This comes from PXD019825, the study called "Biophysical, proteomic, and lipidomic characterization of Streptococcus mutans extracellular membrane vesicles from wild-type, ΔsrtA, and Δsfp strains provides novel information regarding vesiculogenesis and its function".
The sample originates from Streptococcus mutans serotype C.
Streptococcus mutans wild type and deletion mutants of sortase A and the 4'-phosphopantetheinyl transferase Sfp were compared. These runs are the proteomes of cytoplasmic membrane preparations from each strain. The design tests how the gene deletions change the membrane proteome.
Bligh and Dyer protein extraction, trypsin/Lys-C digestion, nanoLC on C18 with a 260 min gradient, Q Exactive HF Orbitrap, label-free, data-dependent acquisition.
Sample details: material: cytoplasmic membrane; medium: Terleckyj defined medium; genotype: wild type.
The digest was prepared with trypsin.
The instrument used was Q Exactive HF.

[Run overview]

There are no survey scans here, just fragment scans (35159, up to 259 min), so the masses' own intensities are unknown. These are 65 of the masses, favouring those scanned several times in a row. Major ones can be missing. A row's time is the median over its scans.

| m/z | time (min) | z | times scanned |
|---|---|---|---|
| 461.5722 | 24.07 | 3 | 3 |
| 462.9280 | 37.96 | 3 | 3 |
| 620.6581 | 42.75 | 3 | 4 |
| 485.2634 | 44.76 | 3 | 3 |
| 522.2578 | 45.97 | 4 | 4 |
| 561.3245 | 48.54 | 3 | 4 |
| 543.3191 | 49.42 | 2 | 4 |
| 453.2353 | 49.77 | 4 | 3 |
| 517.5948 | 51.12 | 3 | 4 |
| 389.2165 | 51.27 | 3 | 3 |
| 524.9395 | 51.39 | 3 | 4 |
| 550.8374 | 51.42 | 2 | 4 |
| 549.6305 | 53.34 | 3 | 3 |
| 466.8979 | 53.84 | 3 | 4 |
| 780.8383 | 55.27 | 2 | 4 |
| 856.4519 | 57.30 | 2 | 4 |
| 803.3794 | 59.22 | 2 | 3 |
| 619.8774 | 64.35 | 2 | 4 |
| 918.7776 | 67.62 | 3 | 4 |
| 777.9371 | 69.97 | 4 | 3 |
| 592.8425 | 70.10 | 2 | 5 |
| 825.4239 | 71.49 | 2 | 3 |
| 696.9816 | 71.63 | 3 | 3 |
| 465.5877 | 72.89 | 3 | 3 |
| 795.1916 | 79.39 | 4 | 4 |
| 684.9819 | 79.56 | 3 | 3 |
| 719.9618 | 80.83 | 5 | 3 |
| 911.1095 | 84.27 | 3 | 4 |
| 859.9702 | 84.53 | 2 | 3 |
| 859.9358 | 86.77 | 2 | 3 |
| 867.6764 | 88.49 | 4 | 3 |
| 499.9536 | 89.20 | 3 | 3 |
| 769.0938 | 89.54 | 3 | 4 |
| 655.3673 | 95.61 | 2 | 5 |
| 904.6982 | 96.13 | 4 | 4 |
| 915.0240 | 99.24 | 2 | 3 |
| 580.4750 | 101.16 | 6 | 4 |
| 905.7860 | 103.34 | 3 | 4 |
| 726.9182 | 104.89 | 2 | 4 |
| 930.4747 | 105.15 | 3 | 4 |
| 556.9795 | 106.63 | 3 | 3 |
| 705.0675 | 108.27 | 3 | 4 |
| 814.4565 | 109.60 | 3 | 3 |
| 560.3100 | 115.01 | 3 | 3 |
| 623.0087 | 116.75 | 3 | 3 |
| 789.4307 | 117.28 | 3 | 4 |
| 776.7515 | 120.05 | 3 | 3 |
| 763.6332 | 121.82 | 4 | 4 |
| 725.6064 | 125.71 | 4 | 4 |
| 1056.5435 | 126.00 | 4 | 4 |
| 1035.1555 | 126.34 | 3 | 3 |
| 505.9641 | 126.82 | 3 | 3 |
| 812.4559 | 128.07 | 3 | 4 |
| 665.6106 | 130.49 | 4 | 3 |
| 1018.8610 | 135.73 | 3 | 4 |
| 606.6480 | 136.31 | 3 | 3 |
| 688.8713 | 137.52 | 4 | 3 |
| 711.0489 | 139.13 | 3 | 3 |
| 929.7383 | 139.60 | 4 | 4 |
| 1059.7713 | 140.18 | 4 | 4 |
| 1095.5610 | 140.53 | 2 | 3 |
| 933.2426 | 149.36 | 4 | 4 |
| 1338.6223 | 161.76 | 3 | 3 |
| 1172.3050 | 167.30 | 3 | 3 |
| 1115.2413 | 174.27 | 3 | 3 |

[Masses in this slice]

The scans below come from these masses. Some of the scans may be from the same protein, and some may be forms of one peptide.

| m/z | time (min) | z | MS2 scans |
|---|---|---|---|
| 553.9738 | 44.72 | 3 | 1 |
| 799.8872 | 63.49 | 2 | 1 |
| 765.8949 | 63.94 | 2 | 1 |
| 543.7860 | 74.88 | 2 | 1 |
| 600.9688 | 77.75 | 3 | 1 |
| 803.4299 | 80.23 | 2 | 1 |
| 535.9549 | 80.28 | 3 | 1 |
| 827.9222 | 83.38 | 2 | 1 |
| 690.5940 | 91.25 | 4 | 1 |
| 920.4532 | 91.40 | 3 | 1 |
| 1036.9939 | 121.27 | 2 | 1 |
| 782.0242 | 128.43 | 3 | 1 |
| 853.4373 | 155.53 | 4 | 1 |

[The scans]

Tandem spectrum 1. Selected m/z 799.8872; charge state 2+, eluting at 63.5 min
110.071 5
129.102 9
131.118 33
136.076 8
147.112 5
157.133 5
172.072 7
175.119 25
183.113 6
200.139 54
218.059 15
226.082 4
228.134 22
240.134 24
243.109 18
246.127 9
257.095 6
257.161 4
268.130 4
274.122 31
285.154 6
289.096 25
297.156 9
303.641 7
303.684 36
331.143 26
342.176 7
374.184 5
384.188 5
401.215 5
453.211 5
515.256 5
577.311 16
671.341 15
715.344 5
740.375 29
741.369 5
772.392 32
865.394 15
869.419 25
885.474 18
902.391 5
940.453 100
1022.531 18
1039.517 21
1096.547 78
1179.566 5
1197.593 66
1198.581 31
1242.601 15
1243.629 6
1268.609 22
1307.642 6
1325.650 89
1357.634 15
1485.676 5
Interpretation: IC[Carbamidomethyl]GATGVAEYSMIAR
Posterior probability: 99%
Identified fragments: 136.076 = imm. Y; 175.119 = y(1); 218.059 = int. C[Carbamidomethyl]G; 228.134 = int. GVA; 246.127 = a(2); 274.122 = b(2); 289.096 = int. C[Carbamidomethyl]GA; 331.143 = b(3); 577.311 = y(5); 740.375 = y(6); 869.419 = y(7); 940.453 = y(8); 1039.517 = y(9); 1096.547 = y(10); 1197.593 = y(11); 1307.642 = y(13)-H2O; 1325.650 = y(13); 1485.676 = y(14)

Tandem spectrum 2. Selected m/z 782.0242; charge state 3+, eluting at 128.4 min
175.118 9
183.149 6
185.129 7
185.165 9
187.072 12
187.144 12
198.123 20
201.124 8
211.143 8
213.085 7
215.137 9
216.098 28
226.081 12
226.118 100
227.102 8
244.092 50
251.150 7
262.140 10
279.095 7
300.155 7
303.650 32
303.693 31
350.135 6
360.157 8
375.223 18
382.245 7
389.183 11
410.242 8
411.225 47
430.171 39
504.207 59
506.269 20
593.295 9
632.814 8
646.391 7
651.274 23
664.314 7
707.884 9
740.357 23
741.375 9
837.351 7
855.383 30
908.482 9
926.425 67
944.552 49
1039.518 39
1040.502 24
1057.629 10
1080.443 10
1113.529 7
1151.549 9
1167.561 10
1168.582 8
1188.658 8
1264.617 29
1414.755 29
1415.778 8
Interpretation: NEWPQYDFPQIADFSMLDK
Posterior probability: 99%
Identified fragments: 216.098 = a(2); 226.081 = b(2)-H2O; 244.092 = b(2); 262.140 = y(2); 300.155 = int. IAD; 350.135 = int. DFS; 360.157 = int. DFP; 375.223 = y(3); 389.183 = int. PQY; 410.242 = int. PQIA; 430.171 = b(3); 504.207 = int. PQYD; 506.269 = y(4); 593.295 = y(5); 632.814 = y(11)²⁺; 651.274 = int. PQYDF; 740.357 = y(6); 855.383 = y(7); 926.425 = y(8); 1039.518 = y(9); 1080.443 = b(8); 1167.561 = y(10); 1264.617 = y(11)

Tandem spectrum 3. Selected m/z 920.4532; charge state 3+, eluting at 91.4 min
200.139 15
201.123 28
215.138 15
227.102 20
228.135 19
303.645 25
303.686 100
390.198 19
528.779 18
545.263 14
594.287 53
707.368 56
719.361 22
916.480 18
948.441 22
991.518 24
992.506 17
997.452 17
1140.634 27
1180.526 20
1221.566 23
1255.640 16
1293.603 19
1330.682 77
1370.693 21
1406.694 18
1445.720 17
Interpretation: KNDTFISLHEEDPELNGILGFNEK
Posterior probability: 90%
Identified fragments: 200.139 = int. LN-CO; 201.123 = int. IS; 227.102 = int. PE; 228.135 = int. LN; 303.645 = b(5)²⁺; 390.198 = y(3); 528.779 = b(9)²⁺; 594.287 = y(5); 707.368 = y(6); 719.361 = b(6); 991.518 = y(9); 1330.682 = y(12); 1445.720 = y(13)

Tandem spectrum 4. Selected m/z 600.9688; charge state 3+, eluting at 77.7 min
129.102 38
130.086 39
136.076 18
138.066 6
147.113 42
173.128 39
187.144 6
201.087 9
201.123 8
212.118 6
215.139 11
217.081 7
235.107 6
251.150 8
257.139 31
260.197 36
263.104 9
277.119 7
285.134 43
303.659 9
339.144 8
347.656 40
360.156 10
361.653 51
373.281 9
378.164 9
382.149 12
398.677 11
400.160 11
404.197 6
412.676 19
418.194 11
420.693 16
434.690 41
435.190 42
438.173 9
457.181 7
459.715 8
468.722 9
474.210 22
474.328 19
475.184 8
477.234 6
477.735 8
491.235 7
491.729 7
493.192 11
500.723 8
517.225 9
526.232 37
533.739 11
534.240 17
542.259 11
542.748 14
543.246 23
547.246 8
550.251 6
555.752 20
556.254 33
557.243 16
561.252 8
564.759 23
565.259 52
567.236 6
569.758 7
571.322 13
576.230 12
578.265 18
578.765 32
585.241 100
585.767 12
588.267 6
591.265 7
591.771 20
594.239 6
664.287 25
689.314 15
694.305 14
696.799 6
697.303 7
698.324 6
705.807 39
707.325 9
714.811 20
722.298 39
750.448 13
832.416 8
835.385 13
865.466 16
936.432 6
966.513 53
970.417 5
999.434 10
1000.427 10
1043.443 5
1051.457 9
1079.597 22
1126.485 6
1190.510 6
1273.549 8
Interpretation: HFDGQHLTDFETLLK
Posterior probability: 99%
Identified fragments: 129.102 = y(1)-H2O; 130.086 = y(1)-NH3; 147.113 = y(1); 187.144 = y(3)²⁺; 215.139 = int. LT; 217.081 = int. TD; 235.107 = int. FD-CO; 251.150 = int. HL; 257.139 = a(2); 260.197 = y(2); 263.104 = int. FD; 277.119 = int. FE; 285.134 = b(2); 360.156 = int. FET-H2O; 361.653 = b(6)²⁺; 373.281 = y(3); 378.164 = int. FET; 382.149 = b(3)-H2O; 400.160 = b(3); 418.194 = b(7)²⁺; 438.173 = int. DGQH; 457.181 = b(4); 459.715 = b(8)-H2O²⁺; 468.722 = b(8)²⁺; 474.328 = y(4); 477.234 = int. LTDF; 493.192 = int. TDFE; 517.225 = b(9)-H2O²⁺; 526.232 = b(9)²⁺; 557.243 = a(5); 567.236 = b(5)-H2O; 585.241 = b(5); 664.287 = b(11)²⁺; 694.305 = a(6); 705.807 = b(12)-H2O²⁺; 714.811 = b(12)²⁺; 722.298 = b(6); 832.416 = y(14)²⁺; 835.385 = b(7); 865.466 = y(7); 936.432 = b(8); 966.513 = y(8); 1051.457 = b(9); 1079.597 = y(9)

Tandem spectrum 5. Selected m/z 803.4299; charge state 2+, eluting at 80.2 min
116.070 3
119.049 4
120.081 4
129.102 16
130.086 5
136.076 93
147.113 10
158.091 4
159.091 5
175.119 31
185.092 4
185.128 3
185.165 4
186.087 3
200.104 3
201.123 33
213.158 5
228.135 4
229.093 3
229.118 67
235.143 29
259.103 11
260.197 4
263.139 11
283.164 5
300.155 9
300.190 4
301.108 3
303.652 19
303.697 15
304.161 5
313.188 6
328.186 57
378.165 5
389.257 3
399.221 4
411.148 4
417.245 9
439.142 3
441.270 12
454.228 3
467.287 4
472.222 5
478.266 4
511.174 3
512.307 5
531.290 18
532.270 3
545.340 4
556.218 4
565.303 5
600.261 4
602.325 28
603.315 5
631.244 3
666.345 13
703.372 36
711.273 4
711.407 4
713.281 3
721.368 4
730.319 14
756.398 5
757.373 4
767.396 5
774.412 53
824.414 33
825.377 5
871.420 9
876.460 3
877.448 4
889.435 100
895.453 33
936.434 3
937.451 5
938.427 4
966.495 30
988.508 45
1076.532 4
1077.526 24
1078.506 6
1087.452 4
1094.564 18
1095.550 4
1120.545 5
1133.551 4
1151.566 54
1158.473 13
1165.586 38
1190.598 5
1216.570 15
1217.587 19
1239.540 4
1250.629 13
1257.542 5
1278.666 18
Interpretation: DLVLAQAAGTTSSMIK
Posterior probability: 99%
Identified fragments: 129.102 = y(1)-H2O; 130.086 = y(1)-NH3; 147.113 = y(1); 200.104 = int. AAG; 201.123 = a(2); 229.118 = b(2); 260.197 = y(2); 300.190 = a(3); 313.188 = int. LAQ; 328.186 = b(3); 441.270 = b(4); 478.266 = y(4); 512.307 = b(5); 565.303 = y(5); 666.345 = y(6); 711.407 = b(7); 767.396 = y(7); 824.414 = y(8); 877.448 = y(9)-H2O; 895.453 = y(9); 966.495 = y(10); 1076.532 = y(11)-H2O; 1077.526 = y(11)-NH3; 1094.564 = y(11); 1165.586 = y(12); 1278.666 = y(13)

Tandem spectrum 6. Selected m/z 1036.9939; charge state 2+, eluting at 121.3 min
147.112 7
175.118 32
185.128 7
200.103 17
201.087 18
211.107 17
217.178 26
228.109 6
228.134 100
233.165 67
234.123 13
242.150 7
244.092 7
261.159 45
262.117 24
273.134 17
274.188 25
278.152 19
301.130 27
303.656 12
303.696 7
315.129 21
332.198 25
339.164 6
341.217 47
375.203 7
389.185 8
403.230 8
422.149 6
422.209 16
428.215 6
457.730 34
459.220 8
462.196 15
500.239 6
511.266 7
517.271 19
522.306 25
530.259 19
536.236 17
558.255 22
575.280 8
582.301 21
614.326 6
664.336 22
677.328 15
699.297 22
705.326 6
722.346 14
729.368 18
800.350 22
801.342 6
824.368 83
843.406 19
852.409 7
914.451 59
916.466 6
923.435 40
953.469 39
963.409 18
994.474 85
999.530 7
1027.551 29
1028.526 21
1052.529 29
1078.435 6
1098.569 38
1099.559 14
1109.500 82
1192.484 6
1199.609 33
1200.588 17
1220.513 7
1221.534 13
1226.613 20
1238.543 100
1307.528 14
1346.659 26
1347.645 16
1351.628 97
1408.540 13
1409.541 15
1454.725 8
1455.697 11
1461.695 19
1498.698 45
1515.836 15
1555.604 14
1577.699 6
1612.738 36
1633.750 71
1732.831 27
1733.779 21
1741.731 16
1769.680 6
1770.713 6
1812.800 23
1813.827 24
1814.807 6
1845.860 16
Interpretation: FIAENFLEDAVC[Carbamidomethyl]FNEVR
Posterior probability: 99%
Identified fragments: 175.118 = y(1); 233.165 = a(2); 261.159 = b(2); 274.188 = y(2); 315.129 = int. AEN; 332.198 = b(3); 375.203 = int. NFL; 403.230 = y(3); 422.149 = int. C[Carbamidomethyl]FN; 428.215 = int. IAEN; 462.196 = int. AENF; 500.239 = y(4)-NH3; 517.271 = y(4); 558.255 = b(5)-NH3; 575.280 = b(5); 664.336 = y(5); 705.326 = b(6)-NH3; 722.346 = b(6); 824.368 = y(6); 923.435 = y(7); 994.474 = y(8); 1109.500 = y(9); 1238.543 = y(10); 1351.628 = y(11); 1498.698 = y(12); 1612.738 = y(13)
Likely co-fragmented peptide: HYPIAFNALAQIDVFTDNDYTYEEMK/3 at m/z 1036.81, with 147.112 = y(1); 278.152 = y(2); 301.130 = b(2); 511.266 = b(4); 536.236 = y(4); 582.301 = b(5); 699.297 = y(5); 729.368 = b(6); 800.350 = y(6); 843.406 = b(7); 914.451 = b(8); 963.409 = y(7); 1078.435 = y(8); 1098.569 = b(10); 1192.484 = y(9)

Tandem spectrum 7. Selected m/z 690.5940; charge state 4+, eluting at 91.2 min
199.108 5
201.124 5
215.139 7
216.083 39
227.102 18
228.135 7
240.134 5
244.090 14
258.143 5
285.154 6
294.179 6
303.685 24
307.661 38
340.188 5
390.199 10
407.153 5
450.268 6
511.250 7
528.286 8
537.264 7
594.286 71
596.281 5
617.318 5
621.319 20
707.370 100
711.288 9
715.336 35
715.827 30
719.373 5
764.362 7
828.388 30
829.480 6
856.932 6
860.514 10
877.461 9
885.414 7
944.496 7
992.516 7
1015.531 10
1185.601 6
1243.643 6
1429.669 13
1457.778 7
The same neutral mass as scan 3, at another charge and at about the same time. The peaks in common include scan 3's b(6), y(3), y(5) and y(6).
Interpretation: KNDTFISLHEEDPELNGILGFNEK
Posterior probability: 90%
Identified fragments: 199.108 = int. PE-CO; 201.124 = int. IS; 227.102 = int. PE; 228.135 = int. LN; 258.143 = y(2)-H2O; 285.154 = int. LNG; 340.188 = int. PEL; 390.199 = y(3); 511.250 = int. PELNG; 537.264 = y(4); 594.286 = y(5); 617.318 = y(11)²⁺; 707.370 = y(6); 715.336 = b(12)²⁺; 719.373 = b(6); 828.388 = b(14)²⁺; 877.461 = y(8); 1185.601 = b(10); 1429.669 = b(12)

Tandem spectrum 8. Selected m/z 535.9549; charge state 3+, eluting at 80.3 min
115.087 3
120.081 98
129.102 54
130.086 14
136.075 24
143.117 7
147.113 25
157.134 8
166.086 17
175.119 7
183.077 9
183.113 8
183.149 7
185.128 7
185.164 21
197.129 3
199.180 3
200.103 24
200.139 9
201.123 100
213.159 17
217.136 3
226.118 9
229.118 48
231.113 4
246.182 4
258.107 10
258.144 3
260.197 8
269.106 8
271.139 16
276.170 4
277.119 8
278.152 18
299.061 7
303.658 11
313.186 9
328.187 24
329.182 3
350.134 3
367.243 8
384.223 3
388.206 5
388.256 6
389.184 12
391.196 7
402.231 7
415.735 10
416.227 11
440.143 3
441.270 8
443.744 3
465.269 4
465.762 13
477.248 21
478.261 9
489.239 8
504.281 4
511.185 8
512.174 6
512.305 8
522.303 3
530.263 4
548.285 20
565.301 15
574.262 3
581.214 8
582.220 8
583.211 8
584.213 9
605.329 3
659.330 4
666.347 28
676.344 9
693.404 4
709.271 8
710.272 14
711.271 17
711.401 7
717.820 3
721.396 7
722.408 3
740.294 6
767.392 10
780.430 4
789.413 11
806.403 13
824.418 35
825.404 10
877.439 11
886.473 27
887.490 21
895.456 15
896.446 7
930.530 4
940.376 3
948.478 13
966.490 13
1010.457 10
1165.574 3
Same neutral mass as scan 5, at another charge and at about the same time. Shared peaks include that scan's y(4), y(5), y(6), y(7), y(8), y(9), y(10) and y(12).
Interpretation: DLVLAQAAGTTSSMIK
Posterior probability: 99%
Identified fragments: 129.102 = y(1)-H2O; 130.086 = y(1)-NH3; 147.113 = y(1); 200.103 = int. AAG; 201.123 = a(2); 229.118 = b(2); 260.197 = y(2); 271.139 = int. AQA; 313.186 = int. LAQ; 328.187 = b(3); 384.223 = int. LAQA; 441.270 = b(4); 478.261 = y(4); 512.305 = b(5); 565.301 = y(5); 666.347 = y(6); 711.401 = b(7); 767.392 = y(7); 806.403 = y(8)-H2O; 824.418 = y(8); 877.439 = y(9)-H2O; 895.456 = y(9); 948.478 = y(10)-H2O; 966.490 = y(10); 1165.574 = y(12)

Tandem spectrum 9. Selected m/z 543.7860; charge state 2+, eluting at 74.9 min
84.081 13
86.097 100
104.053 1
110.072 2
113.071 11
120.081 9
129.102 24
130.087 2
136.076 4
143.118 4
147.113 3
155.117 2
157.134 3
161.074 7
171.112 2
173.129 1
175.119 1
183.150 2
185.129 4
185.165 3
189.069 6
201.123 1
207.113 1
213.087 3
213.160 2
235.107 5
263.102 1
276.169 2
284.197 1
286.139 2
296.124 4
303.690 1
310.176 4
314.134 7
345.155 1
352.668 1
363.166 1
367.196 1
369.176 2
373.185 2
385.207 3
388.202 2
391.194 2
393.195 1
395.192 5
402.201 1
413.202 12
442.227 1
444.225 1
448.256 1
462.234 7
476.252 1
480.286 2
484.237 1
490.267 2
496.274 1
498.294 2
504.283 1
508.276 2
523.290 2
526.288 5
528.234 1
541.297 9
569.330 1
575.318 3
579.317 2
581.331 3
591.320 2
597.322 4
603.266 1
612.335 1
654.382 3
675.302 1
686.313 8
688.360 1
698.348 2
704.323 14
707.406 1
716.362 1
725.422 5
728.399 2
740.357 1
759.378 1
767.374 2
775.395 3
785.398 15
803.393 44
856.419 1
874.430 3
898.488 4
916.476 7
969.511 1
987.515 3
Interpretation: GMLGFTGIYK
Posterior probability: 99%
Identified fragments: 84.081 = imm. K-NH3; 86.097 = imm. L/I; 104.053 = imm. M; 120.081 = imm. F; 129.102 = y(1)-H2O; 130.087 = y(1)-NH3; 136.076 = imm. Y; 147.113 = y(1); 161.074 = a(2); 189.069 = b(2); 310.176 = y(2); 363.166 = int. GFTG; 480.286 = y(4); 581.331 = y(5); 728.399 = y(6); 759.378 = b(8)-H2O

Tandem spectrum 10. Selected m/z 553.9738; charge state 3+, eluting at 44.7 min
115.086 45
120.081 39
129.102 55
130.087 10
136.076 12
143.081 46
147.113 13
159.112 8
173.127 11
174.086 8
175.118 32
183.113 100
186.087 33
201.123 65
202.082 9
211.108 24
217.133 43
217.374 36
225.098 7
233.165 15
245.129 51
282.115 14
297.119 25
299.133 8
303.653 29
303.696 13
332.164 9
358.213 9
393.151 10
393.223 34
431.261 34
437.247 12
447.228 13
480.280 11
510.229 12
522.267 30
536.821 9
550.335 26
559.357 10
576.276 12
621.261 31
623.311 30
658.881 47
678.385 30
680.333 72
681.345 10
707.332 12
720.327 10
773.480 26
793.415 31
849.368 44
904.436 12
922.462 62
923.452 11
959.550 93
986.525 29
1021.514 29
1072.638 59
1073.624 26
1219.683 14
Interpretation: AANSPFIGETLKGQVK
Posterior probability: 99%
Identified fragments: 115.086 = a(2); 120.081 = imm. F; 129.102 = y(1)-H2O; 130.087 = y(1)-NH3; 143.081 = b(2); 147.113 = y(1); 299.133 = int. NSP; 358.213 = int. PFI; 431.261 = y(4); 480.280 = y(9)²⁺; 536.821 = y(10)²⁺; 559.357 = y(5); 658.881 = y(12)²⁺; 773.480 = y(7); 959.550 = y(9); 1072.638 = y(10)
Likely co-fragmented peptide: EVEGSHVEIGTEFAR/3 at m/z 553.94, with 175.118 = y(1); 393.223 = y(3); 522.267 = y(4); 623.311 = y(5); 680.333 = y(6); 793.415 = y(7); 922.462 = y(8)

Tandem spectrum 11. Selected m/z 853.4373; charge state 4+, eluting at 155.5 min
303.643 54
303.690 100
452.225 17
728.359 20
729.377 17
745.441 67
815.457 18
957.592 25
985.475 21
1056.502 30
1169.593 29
Interpretation: IYEIQNIVEHELLQAGEYVIAQEYINYR
Posterior probability: 60%
Alternatives: another sequence or form 40%
Identified fragments: 452.225 = y(3); 728.359 = y(5); 985.475 = y(7); 1056.502 = y(8); 1169.593 = y(9)

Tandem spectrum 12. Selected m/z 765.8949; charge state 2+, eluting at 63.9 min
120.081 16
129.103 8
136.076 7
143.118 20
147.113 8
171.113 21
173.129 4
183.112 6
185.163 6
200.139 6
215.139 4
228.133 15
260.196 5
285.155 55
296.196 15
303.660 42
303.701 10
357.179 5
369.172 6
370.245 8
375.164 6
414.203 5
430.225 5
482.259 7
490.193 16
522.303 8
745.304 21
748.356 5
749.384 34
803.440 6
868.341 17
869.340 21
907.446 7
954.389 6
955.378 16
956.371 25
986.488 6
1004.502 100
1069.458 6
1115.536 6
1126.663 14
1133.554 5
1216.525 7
Interpretation: GLNLEPGTPNYDIK
Posterior probability: 99%
Identified fragments: 129.103 = y(1)-H2O; 136.076 = imm. Y; 143.118 = a(2); 147.113 = y(1); 171.113 = b(2); 200.139 = int. LN-CO; 228.133 = int. LN; 260.196 = y(2); 285.155 = b(3); 357.179 = int. NLE; 375.164 = int. PNY; 490.193 = int. PNYD; 749.384 = y(6); 907.446 = y(8); 986.488 = y(9)-H2O; 1004.502 = y(9); 1115.536 = y(10)-H2O; 1133.554 = y(10)

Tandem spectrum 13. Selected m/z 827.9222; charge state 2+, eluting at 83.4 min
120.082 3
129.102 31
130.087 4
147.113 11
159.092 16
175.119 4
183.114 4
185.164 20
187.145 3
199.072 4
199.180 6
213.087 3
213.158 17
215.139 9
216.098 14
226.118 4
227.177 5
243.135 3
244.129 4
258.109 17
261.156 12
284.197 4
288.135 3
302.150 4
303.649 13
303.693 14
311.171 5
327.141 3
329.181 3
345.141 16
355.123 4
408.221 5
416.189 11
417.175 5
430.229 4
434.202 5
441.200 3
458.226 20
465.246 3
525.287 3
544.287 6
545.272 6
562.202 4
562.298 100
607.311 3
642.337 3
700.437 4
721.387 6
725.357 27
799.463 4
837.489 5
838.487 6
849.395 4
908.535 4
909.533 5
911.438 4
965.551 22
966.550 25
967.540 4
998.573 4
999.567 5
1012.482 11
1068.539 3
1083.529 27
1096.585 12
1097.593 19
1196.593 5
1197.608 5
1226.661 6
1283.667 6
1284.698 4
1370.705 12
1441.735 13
Interpretation: LSQEIATWYPGFNK picked at isotope +1
Posterior probability: 99%
Identified fragments: 120.082 = imm. F; 129.102 = y(1)-H2O; 130.087 = y(1)-NH3; 147.113 = y(1); 159.092 = imm. W; 183.114 = b(2)-H2O; 244.129 = y(2)-NH3; 261.156 = y(2); 302.150 = int. PGF; 311.171 = b(3)-H2O; 329.181 = b(3); 345.141 = int. SQE; 408.221 = y(3); 416.189 = int. PGFN; 430.229 = a(4); 441.200 = b(4)-NH3; 458.226 = b(4); 465.246 = y(4); 545.272 = y(5)-NH3; 562.298 = y(5); 642.337 = b(6); 725.357 = y(6); 911.438 = y(7); 1012.482 = y(8); 1083.529 = y(9); 1196.593 = y(10)

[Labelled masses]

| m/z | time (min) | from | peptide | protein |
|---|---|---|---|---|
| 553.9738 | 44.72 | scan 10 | AANSPFIGETLKGQVK | pyrC |
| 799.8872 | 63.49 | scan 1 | IC[Carbamidomethyl]GATGVAEYSMIAR | pyrC |
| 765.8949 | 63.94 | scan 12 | GLNLEPGTPNYDIK | nrdD |
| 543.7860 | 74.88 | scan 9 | GMLGFTGIYK | deoD |
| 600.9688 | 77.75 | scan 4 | HFDGQHLTDFETLLK | pyrC |
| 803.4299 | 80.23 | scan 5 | DLVLAQAAGTTSSMIK | deoD |
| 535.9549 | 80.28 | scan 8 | DLVLAQAAGTTSSMIK | deoD |
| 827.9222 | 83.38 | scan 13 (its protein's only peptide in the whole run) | LSQEIATWYPGFNK picked at isotope +1 | Glucosyltransferase (A0AAX1K4N3) (rests on one peptide) |
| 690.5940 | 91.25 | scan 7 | KNDTFISLHEEDPELNGILGFNEK | pyrC |
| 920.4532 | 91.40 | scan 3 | KNDTFISLHEEDPELNGILGFNEK | pyrC |
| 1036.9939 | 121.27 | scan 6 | FIAENFLEDAVC[Carbamidomethyl]FNEVR | deoD |
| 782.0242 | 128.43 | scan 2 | NEWPQYDFPQIADFSMLDK | deoD |
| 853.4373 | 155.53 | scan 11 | IYEIQNIVEHELLQAGEYVIAQEYINYR (uncertain) | nrdD, if the peptide is right |

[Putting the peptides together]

- Scans 1, 3, 4, 7 and 10: 4 peptides of Dihydroorotase (pyrC, A0AAX1K3H1). These scans cover residues 127-141, 169-192, 200-214 and 395-410 of its 422 residues.
- Scans 2, 5, 6, 8 and 9: 4 peptides of Purine nucleoside phosphorylase DeoD-type (deoD, A0AAX1K441). These scans cover residues 27-53 and 102-136 of its 234 residues.